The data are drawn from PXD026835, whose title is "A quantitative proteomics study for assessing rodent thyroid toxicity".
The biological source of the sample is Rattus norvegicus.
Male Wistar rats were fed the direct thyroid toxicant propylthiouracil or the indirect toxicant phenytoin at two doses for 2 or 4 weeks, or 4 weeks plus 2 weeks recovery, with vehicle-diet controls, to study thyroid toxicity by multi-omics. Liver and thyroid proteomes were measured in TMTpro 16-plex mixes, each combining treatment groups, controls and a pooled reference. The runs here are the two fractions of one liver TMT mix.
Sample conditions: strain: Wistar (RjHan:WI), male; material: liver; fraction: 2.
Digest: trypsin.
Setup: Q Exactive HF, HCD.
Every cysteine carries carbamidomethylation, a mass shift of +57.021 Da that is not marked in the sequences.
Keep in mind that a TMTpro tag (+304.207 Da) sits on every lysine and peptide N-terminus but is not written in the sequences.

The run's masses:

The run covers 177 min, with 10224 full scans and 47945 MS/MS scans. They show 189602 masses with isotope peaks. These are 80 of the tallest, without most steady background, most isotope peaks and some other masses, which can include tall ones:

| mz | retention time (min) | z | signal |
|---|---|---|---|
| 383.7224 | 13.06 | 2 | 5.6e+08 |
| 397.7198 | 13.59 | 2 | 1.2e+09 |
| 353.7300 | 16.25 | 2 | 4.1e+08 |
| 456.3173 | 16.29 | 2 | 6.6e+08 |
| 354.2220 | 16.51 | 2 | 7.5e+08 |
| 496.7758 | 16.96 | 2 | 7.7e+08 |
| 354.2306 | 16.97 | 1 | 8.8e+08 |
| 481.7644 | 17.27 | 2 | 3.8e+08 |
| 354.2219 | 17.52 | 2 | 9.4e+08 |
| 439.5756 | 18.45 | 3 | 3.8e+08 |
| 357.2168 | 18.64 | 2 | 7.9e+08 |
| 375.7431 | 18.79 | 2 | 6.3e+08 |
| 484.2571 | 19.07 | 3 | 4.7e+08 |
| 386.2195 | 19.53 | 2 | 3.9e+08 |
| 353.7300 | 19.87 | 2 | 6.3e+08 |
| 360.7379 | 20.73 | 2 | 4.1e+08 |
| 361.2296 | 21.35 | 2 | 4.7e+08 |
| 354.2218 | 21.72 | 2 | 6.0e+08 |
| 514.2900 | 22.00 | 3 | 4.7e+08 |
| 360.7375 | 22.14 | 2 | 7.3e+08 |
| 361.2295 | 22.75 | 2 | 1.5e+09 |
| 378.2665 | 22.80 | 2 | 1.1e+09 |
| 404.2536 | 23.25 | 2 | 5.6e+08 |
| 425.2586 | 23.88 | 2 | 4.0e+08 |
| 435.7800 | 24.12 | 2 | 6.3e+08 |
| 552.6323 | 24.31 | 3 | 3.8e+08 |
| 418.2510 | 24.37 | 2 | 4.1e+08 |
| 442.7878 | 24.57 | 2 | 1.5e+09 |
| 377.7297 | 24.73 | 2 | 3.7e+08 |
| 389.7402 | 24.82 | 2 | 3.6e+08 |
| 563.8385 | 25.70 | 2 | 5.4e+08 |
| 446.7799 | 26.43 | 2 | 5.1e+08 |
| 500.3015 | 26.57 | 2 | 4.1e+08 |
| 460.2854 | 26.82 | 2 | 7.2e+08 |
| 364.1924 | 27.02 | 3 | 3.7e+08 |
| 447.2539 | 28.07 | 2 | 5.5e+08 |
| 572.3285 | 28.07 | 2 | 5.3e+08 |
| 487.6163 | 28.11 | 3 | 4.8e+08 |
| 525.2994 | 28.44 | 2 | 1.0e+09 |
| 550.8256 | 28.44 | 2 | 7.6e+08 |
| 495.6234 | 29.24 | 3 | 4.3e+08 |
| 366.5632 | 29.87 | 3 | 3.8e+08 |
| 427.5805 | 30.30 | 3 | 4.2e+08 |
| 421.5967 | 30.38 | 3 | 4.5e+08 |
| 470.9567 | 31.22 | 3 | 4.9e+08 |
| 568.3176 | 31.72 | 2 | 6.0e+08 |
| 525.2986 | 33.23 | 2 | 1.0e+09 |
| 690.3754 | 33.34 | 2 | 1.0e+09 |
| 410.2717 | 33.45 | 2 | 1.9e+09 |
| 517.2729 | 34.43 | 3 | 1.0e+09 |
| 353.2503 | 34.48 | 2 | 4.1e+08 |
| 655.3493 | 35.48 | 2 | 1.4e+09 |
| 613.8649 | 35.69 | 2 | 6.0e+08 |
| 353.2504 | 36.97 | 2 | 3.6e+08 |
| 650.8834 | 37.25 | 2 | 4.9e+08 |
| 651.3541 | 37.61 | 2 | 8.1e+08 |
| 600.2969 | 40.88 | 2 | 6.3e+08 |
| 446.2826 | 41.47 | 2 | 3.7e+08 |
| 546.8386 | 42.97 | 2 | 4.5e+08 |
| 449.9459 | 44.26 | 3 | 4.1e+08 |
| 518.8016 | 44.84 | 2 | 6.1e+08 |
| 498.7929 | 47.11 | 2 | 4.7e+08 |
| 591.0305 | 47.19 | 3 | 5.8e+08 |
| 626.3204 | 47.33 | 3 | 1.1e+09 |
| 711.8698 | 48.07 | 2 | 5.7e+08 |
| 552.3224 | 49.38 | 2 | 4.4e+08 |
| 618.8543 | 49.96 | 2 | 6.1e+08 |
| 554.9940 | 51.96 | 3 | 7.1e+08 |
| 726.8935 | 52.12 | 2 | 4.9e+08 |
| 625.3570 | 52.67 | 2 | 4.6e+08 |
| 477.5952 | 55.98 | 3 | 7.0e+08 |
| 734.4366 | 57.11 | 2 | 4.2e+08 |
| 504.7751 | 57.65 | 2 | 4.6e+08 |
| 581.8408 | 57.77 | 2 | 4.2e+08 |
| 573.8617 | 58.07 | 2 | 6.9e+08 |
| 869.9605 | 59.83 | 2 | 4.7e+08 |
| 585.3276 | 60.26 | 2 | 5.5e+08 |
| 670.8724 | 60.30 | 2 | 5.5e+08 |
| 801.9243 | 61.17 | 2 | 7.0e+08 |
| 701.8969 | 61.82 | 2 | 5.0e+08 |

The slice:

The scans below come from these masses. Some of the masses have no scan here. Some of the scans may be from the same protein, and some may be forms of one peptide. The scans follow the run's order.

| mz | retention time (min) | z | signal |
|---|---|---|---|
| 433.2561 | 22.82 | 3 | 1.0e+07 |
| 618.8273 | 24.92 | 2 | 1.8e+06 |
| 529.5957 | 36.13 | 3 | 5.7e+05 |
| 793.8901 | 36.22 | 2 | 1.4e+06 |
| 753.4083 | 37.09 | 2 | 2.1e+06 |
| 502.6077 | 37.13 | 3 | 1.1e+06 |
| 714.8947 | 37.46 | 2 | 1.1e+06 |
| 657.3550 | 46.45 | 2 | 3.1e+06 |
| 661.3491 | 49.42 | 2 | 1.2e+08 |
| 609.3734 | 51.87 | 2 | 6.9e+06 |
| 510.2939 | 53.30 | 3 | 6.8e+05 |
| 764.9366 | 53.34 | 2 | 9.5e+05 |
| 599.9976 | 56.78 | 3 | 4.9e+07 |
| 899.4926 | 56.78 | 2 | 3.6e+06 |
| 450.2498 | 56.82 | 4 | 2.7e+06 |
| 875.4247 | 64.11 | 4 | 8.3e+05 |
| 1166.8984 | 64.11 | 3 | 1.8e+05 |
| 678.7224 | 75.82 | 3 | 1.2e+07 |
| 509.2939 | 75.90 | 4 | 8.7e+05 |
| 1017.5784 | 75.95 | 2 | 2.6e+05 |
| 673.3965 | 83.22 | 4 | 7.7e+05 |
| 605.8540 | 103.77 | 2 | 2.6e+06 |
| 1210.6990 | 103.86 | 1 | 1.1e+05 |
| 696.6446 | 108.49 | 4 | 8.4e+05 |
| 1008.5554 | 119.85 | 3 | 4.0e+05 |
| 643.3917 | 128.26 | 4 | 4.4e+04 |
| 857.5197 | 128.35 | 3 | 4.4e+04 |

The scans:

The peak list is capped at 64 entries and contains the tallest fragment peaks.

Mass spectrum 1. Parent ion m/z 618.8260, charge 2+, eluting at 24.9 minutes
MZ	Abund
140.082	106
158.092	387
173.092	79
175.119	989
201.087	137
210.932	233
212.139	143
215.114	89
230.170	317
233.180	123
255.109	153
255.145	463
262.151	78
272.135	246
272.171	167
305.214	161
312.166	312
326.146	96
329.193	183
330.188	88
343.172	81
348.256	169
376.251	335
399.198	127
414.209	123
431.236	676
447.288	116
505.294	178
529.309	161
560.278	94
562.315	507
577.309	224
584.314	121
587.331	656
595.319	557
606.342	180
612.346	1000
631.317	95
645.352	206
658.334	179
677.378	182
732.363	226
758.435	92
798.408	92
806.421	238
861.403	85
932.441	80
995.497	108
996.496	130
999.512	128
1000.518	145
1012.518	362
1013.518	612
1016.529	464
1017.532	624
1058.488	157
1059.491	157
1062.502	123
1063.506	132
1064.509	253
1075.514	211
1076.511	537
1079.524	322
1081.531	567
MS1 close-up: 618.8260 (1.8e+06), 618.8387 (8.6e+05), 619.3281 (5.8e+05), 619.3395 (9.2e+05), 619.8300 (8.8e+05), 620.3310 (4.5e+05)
Proposed peptide: AETAEAANR, probability 0.99
From: Guanylate-binding protein 2 (Gbp2, Q63663)
Annotated peaks:
158.092: y1-NH3
175.119: y1
272.135: y2-NH3
305.214: tag ion
343.172: y3-NH3
348.256: a1
376.251: b1
414.209: y4-NH3
431.236: y4
505.294: b2
560.278: y5
606.342: b3
631.317: y6
677.378: b4
732.363: y7
806.421: b5
861.403: y8

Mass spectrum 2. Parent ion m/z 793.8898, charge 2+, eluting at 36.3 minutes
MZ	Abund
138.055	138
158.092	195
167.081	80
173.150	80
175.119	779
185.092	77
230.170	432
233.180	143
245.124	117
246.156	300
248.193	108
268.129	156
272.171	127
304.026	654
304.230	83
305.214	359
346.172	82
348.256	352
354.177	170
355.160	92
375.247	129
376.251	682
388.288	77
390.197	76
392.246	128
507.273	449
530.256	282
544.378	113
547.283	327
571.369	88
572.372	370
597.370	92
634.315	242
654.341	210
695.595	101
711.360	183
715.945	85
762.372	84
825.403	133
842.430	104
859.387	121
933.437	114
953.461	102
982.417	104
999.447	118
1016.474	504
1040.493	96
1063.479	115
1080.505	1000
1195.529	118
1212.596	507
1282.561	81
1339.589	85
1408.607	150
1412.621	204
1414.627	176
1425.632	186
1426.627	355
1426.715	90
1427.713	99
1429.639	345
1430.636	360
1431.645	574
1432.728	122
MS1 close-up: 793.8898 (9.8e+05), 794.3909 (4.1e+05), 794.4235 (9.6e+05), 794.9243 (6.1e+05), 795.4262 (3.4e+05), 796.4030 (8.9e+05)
Proposed peptide: SDFGNQSPSTSR, probability 0.99
From: Torsin-1A-interacting protein 1 (Tor1aip1, Q5PQX1)
Annotated peaks:
158.092: y1-NH3
175.119: y1
245.124: y2-NH3
305.214: tag ion
346.172: y3-NH3
392.246: b1
507.273: b2
530.256: y5-NH3
547.283: y5
634.315: y6
654.341: b3
711.360: b4
762.372: y7
825.403: b5
859.387: y8-NH3
933.437: y9
953.461: b6
1040.493: b7
1063.479: y10-NH3
1080.505: y10
1195.529: y11

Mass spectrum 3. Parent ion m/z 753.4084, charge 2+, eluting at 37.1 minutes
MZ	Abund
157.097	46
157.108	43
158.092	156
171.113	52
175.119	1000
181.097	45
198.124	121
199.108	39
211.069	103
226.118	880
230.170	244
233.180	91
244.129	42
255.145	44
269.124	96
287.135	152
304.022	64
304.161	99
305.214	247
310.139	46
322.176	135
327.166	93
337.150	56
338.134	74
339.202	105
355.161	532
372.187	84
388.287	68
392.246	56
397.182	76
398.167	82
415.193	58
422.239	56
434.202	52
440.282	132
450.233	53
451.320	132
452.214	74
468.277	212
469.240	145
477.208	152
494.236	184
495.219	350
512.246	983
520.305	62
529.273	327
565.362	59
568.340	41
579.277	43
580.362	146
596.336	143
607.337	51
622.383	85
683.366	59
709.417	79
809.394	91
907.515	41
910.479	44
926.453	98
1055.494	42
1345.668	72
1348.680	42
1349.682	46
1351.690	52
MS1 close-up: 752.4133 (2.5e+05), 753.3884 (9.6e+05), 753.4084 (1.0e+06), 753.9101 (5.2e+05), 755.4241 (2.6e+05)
Proposed peptide: YQSQDEK, probability 0.90
From: Torsin-1A-interacting protein 1 (Tor1aip1, Q5PQX1)
Annotated peaks:
305.214: tag ion
440.282: a1
451.320: y1
468.277: b1
568.340: a2
580.362: y2
596.336: b2
683.366: b3
910.479: y5
926.453: b5
1055.494: b6
Apparently also in the isolation window: SQSSDTEQPSPTSGGGK, charge 3, m/z 753.39; its peaks: b2 520.305, y3 565.362, b3 607.337, y4 622.383, y5 709.417, b5 809.394, y7 907.515

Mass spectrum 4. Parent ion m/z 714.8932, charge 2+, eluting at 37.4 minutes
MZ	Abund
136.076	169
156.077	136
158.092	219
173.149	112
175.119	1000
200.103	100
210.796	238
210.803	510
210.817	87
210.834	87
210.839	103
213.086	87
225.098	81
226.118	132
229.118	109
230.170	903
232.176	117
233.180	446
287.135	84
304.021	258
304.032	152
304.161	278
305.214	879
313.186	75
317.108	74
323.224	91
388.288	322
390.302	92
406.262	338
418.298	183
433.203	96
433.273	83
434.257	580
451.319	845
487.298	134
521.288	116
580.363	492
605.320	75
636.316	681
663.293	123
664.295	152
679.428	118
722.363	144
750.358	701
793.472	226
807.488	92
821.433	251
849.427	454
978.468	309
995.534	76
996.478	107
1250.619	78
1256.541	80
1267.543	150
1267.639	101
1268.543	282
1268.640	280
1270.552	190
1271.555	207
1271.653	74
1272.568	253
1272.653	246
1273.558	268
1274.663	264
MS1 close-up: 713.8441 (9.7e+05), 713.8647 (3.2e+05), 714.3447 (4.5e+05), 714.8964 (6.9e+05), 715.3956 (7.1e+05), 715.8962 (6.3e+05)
Proposed peptide: ESDNVEK, probability 0.99
From: Ras-related protein Rab-30 (Rab30, A6I665)
Annotated peaks:
305.214: tag ion
317.108: SDN internal
406.262: a1
434.257: b1
451.319: y1
521.288: b2
580.363: y2
636.316: b3
679.428: y3
722.363: a4
750.358: b4
793.472: y4
821.433: a5
849.427: b5
978.468: b6
995.534: y6

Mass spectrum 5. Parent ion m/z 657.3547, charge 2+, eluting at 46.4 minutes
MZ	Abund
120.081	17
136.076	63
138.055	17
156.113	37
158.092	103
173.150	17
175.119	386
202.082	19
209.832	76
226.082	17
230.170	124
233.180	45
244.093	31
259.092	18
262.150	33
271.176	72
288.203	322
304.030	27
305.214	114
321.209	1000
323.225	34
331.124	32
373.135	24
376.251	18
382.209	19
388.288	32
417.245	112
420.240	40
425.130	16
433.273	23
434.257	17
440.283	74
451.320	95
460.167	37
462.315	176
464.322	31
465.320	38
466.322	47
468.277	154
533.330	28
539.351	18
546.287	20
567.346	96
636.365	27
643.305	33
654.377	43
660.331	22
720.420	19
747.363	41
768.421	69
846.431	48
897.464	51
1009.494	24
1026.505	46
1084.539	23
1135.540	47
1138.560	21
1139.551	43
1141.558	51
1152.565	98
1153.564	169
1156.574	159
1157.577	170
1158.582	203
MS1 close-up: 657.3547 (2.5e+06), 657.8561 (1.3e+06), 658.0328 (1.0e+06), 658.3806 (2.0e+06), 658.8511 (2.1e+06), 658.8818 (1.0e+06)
Proposed peptide: AQTYEELR, probability 0.55; or AQTYELER, probability 0.20
The order of two neighbouring residues is in doubt.
Annotated peaks for the first candidate:
136.076: Y immonium
158.092: y1-NH3
175.119: y1
271.176: y2-NH3
288.203: y2
305.214: tag ion
376.251: b1
417.245: y3
546.287: y4
768.421: b4
897.464: b5
1026.505: b6

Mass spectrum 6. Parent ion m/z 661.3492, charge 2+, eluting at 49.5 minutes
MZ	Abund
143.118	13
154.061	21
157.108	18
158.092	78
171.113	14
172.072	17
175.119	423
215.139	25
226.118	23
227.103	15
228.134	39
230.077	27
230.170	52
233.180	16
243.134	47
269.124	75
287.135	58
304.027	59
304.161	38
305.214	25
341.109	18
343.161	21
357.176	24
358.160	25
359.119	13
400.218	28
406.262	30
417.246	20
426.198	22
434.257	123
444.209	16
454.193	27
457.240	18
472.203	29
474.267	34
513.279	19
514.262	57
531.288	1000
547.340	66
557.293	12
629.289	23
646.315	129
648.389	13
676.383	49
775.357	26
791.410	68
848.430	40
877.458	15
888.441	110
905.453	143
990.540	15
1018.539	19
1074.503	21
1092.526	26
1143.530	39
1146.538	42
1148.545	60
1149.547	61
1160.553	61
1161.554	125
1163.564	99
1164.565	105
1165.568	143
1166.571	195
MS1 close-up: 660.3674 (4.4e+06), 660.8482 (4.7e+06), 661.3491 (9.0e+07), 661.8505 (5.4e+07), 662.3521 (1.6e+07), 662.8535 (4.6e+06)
Proposed peptide: ELEDGGLER, probability 0.99
From: Epoxide hydrolase 1 (Ephx1, P07687)
Annotated peaks:
143.118: GL-CO internal
157.108: y1-H2O
158.092: y1-NH3
171.113: GL internal
175.119: y1
215.139: LE-CO internal
228.134: GGL internal
230.077: DGG internal
243.134: LE internal
287.135: y2-NH3
304.161: y2
305.214: tag ion
343.161: DGGL internal
357.176: GGLE internal
358.160: LED internal
359.119: EDGG internal
400.218: y3-NH3
406.262: a1
417.246: y3
434.257: b1
457.240: y4-NH3
474.267: y4
513.279: y5-H2O
514.262: y5-NH3
531.288: y5
547.340: b2
629.289: y6-NH3
646.315: y6
648.389: a3
676.383: b3
775.357: y7
791.410: b4
848.430: b5
877.458: a6
888.441: y8
905.453: b6
990.540: a7
1018.539: b7

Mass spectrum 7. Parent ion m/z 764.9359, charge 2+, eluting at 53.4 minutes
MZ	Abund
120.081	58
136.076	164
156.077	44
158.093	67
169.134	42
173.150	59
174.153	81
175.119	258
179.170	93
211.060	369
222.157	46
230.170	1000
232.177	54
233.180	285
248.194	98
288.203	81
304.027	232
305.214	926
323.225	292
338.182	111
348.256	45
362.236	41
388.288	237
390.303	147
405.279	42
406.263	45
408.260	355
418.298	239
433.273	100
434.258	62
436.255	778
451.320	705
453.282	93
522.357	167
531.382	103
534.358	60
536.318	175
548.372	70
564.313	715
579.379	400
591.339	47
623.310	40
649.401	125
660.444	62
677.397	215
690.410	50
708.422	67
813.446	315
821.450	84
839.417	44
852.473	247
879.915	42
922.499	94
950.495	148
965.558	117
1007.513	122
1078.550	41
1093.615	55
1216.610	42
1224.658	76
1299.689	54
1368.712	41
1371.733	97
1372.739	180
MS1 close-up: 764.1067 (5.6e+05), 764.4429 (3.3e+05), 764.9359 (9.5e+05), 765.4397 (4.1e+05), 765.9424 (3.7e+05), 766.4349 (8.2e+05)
Proposed peptide: MQLSGEGAK, probability 0.99
From: Mitochondrial 2-oxoglutarate/malate carrier protein (Slc25a11, P97700)
Annotated peaks:
305.214: tag ion
408.260: a1
436.255: b1
451.320: y1
522.357: y2
536.318: a2
564.313: b2
579.379: y3
649.401: a3
677.397: b3
690.410: y4-H2O
708.422: y4
821.450: b5
852.473: y6
922.499: a6
950.495: b6
965.558: y7
1007.513: b7
1078.550: b8
1093.615: y8

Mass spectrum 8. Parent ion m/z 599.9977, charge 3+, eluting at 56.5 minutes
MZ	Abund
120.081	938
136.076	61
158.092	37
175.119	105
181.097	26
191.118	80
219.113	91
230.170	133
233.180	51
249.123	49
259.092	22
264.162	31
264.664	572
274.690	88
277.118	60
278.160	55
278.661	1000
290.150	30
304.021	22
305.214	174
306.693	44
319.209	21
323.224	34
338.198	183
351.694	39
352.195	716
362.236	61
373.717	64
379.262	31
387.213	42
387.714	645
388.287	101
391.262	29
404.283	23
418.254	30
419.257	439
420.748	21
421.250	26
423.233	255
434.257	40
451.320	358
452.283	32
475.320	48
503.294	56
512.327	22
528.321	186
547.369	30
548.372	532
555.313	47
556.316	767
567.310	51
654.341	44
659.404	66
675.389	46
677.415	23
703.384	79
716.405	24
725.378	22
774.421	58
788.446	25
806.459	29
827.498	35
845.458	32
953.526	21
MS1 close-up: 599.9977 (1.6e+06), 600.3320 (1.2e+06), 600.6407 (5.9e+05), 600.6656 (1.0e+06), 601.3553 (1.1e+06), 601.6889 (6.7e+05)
Proposed peptide: GGHFAAFEEPK, probability 0.99
From: Epoxide hydrolase 1 (Ephx1, P07687)
Annotated peaks:
120.081: F immonium
191.118: FA-CO internal
219.113: FA internal
249.123: FE-CO internal
259.092: EE internal
274.690: y2²⁺
277.118: FE internal
278.661: b3²⁺
290.150: FAA internal
305.214: tag ion
352.195: b4²⁺
362.236: b1
387.714: b5²⁺
391.262: a2
419.257: b2
423.233: b6²⁺
451.320: y1
528.321: a3
548.372: y2
556.316: b3
659.404: y3-H2O
675.389: a4
677.415: y3
703.384: b4
774.421: b5
788.446: y4-H2O
806.459: y4
845.458: b6
953.526: y5

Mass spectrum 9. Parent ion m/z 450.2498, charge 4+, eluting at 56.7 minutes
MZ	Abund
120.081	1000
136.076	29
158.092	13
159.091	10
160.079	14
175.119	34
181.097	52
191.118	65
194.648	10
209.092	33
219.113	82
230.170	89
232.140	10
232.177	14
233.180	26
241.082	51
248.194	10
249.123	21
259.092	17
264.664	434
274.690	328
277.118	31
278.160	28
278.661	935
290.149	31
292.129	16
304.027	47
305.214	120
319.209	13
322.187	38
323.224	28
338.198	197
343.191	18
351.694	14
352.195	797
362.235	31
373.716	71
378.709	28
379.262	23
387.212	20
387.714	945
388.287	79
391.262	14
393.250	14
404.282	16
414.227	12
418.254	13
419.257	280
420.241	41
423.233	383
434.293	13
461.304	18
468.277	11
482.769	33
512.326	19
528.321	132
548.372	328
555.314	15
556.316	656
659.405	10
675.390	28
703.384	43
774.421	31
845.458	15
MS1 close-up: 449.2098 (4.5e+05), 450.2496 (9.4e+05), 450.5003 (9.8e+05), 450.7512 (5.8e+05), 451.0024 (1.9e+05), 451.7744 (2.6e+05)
Same neutral mass as scan 8, in a different charge state and at about the same time. The peaks in common include that scan's b4, b4²⁺, b5, b5²⁺, b6, b6²⁺, y2 and y2²⁺.
Proposed peptide: GGHFAAFEEPK, probability 0.99
From: Epoxide hydrolase 1 (Ephx1, P07687)
Annotated peaks:
120.081: F immonium
191.118: FA-CO internal
219.113: FA internal
241.082: EE-H2O internal
249.123: FE-CO internal
259.092: EE internal
274.690: y2²⁺
277.118: FE internal
278.661: b3²⁺
290.149: FAA internal
305.214: tag ion
343.191: b4-H2O²⁺
352.195: b4²⁺
362.235: b1
378.709: b5-H2O²⁺
387.714: b5²⁺
391.262: a2
414.227: b6-H2O²⁺
419.257: b2
423.233: b6²⁺
434.293: y1-NH3
528.321: a3
548.372: y2
556.316: b3
659.405: y3-H2O
675.390: a4
703.384: b4
774.421: b5
845.458: b6

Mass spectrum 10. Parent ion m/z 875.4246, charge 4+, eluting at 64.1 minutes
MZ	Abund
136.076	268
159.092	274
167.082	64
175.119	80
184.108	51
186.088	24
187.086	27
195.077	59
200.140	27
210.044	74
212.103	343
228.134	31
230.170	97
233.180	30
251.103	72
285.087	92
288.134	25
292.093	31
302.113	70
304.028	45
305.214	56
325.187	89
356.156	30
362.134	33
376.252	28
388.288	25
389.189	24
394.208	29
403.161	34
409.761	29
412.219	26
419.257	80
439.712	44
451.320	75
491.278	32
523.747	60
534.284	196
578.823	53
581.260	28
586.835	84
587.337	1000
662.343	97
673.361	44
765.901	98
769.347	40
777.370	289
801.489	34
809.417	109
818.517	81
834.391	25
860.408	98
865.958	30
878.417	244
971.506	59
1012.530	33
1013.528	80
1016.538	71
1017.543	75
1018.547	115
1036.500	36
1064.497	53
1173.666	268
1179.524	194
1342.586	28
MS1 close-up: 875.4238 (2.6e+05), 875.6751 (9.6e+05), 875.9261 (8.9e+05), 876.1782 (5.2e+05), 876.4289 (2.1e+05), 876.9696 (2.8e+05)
Proposed peptide: NDQDTWDYTNPNLSGQGDPGSNPNKR, probability 0.99
From: Heterogeneous nuclear ribonucleoprotein L (Hnrnpl, F1LQ48)
Annotated peaks:
136.076: Y immonium
159.092: W immonium
175.119: y1
184.108: NP-CO internal
186.088: GQ internal
200.140: NL-CO internal
212.103: NP internal
228.134: NL internal
288.134: TW internal
302.113: WD internal
305.214: tag ion
325.187: PNL internal
356.156: PGSN internal
403.161: DTW internal
409.761: y4²⁺
412.219: PNLS internal
419.257: b1
534.284: b2
578.823: y8-NH3²⁺
587.337: y8²⁺
662.343: b3
673.361: y10²⁺
765.901: y12²⁺
777.370: b4
801.489: y4-NH3
809.417: y13²⁺
818.517: y4
860.408: b5-H2O
865.958: y14²⁺
878.417: b5
971.506: y16²⁺
1036.500: a6
1064.497: b6
1173.666: y8
1179.524: b7
1342.586: b8

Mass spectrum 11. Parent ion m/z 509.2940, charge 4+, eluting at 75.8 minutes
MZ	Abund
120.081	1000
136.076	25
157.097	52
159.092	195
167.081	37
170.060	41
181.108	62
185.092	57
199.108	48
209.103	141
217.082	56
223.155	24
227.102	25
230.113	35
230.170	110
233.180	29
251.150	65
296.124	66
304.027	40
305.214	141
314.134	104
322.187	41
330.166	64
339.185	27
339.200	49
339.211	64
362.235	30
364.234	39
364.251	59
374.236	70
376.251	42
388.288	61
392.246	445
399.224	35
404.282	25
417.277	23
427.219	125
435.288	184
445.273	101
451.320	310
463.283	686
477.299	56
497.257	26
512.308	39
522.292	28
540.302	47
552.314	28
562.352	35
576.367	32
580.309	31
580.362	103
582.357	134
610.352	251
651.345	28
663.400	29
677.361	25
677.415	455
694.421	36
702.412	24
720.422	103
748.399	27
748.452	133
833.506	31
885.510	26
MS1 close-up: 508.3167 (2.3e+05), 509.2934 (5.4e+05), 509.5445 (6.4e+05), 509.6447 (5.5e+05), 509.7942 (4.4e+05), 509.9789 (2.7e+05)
Proposed peptide: SAFPSELLHAPEK, probability 0.99
From: Epoxide hydrolase 1 (Ephx1, P07687)
Annotated peaks:
120.081: F immonium
157.097: PS-CO internal
167.081: PS-H2O internal
181.108: HA-CO internal
185.092: PS internal
199.108: PE-CO internal
209.103: HA internal
217.082: SE internal
223.155: LH-CO internal
227.102: PE internal
251.150: LH internal
296.124: PSE-H2O internal
305.214: tag ion
314.134: PSE internal
322.187: LHA internal
330.166: SEL internal
339.211: y3²⁺
364.234: LLH internal
364.251: a1
392.246: b1
427.219: PSEL internal
435.288: a2
445.273: b2-H2O
451.320: y1
463.283: b2
540.302: PSELL internal
562.352: y2-H2O
580.362: y2
582.357: a3
610.352: b3
677.361: PSELLH internal
677.415: y3
748.452: y4
885.510: y5

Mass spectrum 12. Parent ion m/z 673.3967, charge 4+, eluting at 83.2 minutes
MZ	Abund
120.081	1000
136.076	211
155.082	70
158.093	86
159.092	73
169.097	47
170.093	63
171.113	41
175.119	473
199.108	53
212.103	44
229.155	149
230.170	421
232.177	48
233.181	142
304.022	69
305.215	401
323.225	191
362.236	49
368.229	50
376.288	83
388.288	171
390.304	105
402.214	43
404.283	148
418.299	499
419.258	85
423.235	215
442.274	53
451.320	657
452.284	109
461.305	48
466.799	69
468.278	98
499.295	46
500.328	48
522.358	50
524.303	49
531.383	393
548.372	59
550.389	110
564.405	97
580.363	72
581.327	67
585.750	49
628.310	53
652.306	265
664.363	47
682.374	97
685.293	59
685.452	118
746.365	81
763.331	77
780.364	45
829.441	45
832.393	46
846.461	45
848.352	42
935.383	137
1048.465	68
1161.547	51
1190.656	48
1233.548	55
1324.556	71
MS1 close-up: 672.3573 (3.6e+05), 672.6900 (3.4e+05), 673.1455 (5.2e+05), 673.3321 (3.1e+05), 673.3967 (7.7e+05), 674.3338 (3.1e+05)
Proposed peptide: VKYPKLISYSYMER isolated at M+1, probability 0.99
From: Epoxide hydrolase 1 (Ephx1, P07687)
Annotated peaks:
136.076: Y immonium
158.093: y1-NH3
175.119: y1
305.215: tag ion
376.288: a1
404.283: b1
500.328: b3²⁺
685.293: y5
848.352: y6
935.383: y7
1048.465: y8
1161.547: y9

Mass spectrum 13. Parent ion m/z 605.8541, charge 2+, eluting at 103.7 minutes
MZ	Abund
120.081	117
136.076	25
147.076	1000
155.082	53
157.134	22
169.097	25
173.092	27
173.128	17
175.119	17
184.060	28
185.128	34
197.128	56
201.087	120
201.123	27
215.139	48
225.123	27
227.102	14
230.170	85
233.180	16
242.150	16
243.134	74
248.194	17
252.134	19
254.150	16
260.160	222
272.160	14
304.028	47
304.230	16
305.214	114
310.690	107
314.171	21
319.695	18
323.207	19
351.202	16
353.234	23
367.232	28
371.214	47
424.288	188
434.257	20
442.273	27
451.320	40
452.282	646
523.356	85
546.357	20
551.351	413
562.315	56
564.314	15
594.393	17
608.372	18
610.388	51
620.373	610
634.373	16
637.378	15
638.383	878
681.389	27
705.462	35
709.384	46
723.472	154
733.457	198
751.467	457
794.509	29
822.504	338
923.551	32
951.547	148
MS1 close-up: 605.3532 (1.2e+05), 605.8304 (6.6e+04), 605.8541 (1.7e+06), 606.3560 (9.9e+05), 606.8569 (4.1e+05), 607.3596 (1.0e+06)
Proposed peptide: FVSLAELQ, probability 0.99
From: Epoxide hydrolase 1 (Ephx1, P07687)
Annotated peaks:
120.081: F immonium
147.076: y1
157.134: LA-CO internal
173.092: AE-CO internal
173.128: SL-CO internal
185.128: LA internal
201.087: AE internal
201.123: SL internal
242.150: y2-H2O
243.134: y2-NH3
254.150: SLA-H2O internal
260.160: y2
272.160: SLA internal
305.214: tag ion
314.171: LAE internal
424.288: a1
452.282: b1
523.356: a2
551.351: b2
610.388: a3
620.373: b3-H2O
638.383: b3
723.472: a4
733.457: b4-H2O
751.467: b4
794.509: a5
822.504: b5
923.551: a6
951.547: b6

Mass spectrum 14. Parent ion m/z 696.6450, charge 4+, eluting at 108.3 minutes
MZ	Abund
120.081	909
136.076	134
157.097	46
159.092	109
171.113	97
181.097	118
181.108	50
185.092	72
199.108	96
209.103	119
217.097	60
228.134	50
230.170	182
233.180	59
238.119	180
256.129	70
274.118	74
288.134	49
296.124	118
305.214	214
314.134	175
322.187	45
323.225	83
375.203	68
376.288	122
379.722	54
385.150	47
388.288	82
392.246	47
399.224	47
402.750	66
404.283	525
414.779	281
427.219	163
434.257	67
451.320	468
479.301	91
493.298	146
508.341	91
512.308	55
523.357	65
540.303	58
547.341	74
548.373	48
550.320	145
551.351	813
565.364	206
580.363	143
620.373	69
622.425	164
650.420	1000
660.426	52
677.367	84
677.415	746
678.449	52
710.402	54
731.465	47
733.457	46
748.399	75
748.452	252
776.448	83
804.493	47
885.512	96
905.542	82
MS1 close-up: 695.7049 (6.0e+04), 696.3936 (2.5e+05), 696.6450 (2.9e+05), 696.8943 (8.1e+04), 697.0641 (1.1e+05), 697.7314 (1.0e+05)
Proposed peptide: VFVPTGFSAFPSELLHAPEK isolated at M+2, probability 0.90
From: Epoxide hydrolase 1 (Ephx1, P07687)
Annotated peaks:
120.081: F immonium
157.097: PS-CO internal
171.113: PT-CO internal
181.097: PT-H2O internal
181.108: HA-CO internal
185.092: PS internal
199.108: PT internal
209.103: HA internal
238.119: PTG-H2O internal
256.129: PTG internal
296.124: PSE-H2O internal
305.214: tag ion
314.134: PSE internal
322.187: LHA internal
376.288: a1
404.283: b1
427.219: PSEL internal
434.257: y5-H2O²⁺
451.320: y1
523.357: a2
540.303: PSELL internal
547.341: y7-H2O²⁺
551.351: b2
580.363: y2
622.425: a3
650.420: b3
677.367: PSELLH internal
677.415: y3
748.452: y4
885.512: y5
905.542: b6

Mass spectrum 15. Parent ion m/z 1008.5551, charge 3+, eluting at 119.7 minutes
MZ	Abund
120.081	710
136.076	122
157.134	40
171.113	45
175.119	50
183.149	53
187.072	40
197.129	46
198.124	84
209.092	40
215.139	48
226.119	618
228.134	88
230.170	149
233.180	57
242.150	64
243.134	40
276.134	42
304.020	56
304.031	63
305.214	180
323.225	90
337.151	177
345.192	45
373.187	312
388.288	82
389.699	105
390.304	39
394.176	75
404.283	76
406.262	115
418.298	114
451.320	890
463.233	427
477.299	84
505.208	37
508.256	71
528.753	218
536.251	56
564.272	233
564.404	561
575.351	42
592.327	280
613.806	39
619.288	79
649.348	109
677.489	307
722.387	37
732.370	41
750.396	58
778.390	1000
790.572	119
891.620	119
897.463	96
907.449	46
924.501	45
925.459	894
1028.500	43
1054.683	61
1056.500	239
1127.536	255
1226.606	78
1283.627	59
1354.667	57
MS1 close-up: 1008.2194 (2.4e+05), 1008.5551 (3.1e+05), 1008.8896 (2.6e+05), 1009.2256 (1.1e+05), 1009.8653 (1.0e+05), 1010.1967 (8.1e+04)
Proposed peptide: unassigned

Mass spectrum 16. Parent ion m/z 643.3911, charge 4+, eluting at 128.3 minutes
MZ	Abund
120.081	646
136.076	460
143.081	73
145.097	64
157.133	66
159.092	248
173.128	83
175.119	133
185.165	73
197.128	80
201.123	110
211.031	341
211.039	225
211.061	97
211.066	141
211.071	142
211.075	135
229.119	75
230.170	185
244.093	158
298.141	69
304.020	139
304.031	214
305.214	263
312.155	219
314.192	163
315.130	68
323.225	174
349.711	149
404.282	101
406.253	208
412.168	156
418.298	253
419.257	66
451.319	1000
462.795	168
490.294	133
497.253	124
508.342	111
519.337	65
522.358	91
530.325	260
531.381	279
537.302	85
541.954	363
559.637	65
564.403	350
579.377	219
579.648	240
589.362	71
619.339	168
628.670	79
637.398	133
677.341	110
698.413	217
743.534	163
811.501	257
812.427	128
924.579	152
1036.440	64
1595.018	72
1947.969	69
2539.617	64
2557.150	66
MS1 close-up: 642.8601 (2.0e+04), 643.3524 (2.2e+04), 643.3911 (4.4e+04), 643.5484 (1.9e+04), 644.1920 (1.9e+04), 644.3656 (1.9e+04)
Proposed peptide: PQPAILLLTAAQDAAEVLK, probability 0.90
From: Torsin-1A-interacting protein 1 (Tor1aip1, Q5PQX1)
Annotated peaks:
305.214: tag ion
315.130: AQD internal
451.319: y1
530.325: b2
564.403: y2
698.413: b4
811.501: b5
924.579: b6

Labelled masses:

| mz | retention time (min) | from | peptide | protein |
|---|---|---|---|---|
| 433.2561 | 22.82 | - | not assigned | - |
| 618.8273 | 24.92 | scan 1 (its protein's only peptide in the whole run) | AETAEAANR | Gbp2 (rests on one peptide) |
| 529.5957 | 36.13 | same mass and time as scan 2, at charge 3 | SDFGNQSPSTSR | Tor1aip1 |
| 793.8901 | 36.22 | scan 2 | SDFGNQSPSTSR | Tor1aip1 |
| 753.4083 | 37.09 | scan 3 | YQSQDEK | Tor1aip1 |
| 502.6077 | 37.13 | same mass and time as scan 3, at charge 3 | YQSQDEK | Tor1aip1 |
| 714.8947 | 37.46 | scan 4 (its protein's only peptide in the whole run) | ESDNVEK | Rab30 (rests on one peptide) |
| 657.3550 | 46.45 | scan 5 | AQTYEELR (uncertain) | - |
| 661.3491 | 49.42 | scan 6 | ELEDGGLER | Ephx1 |
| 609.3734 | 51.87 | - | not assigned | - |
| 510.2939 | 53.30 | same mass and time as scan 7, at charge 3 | MQLSGEGAK | Slc25a11 |
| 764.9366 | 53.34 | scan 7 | MQLSGEGAK | Slc25a11 |
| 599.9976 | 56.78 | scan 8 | GGHFAAFEEPK | Ephx1 |
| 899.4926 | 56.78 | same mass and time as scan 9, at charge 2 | GGHFAAFEEPK | Ephx1 |
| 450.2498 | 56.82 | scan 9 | GGHFAAFEEPK | Ephx1 |
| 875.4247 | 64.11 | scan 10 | NDQDTWDYTNPNLSGQGDPGSNPNKR | Hnrnpl |
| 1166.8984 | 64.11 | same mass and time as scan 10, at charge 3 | NDQDTWDYTNPNLSGQGDPGSNPNKR | Hnrnpl |
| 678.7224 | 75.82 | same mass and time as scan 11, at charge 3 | SAFPSELLHAPEK | Ephx1 |
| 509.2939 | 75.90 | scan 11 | SAFPSELLHAPEK | Ephx1 |
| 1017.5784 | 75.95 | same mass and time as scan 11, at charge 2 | SAFPSELLHAPEK | Ephx1 |
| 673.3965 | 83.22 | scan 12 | VKYPKLISYSYMER isolated at M+1 | Ephx1 |
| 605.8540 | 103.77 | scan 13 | FVSLAELQ | Ephx1 |
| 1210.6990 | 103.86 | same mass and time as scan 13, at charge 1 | FVSLAELQ | Ephx1 |
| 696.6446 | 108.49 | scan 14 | VFVPTGFSAFPSELLHAPEK isolated at M+2 | Ephx1 |
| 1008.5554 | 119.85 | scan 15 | not assigned | - |
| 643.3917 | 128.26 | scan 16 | PQPAILLLTAAQDAAEVLK | Tor1aip1 |
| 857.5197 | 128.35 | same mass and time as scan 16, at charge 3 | PQPAILLLTAAQDAAEVLK | Tor1aip1 |

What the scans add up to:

- Scans 2, 3 and 16: 3 peptides of Torsin-1A-interacting protein 1 (Tor1aip1, Q5PQX1). These scans cover residues 310-321, 379-385 and 405-423 of its 583 residues.
- Scans 6, 8, 9, 11, 12, 13 and 14: 6 peptides of Epoxide hydrolase 1 (Ephx1, P07687). These scans cover residues 339-347, 392-411, 415-439 and 448-455 of its 455 residues.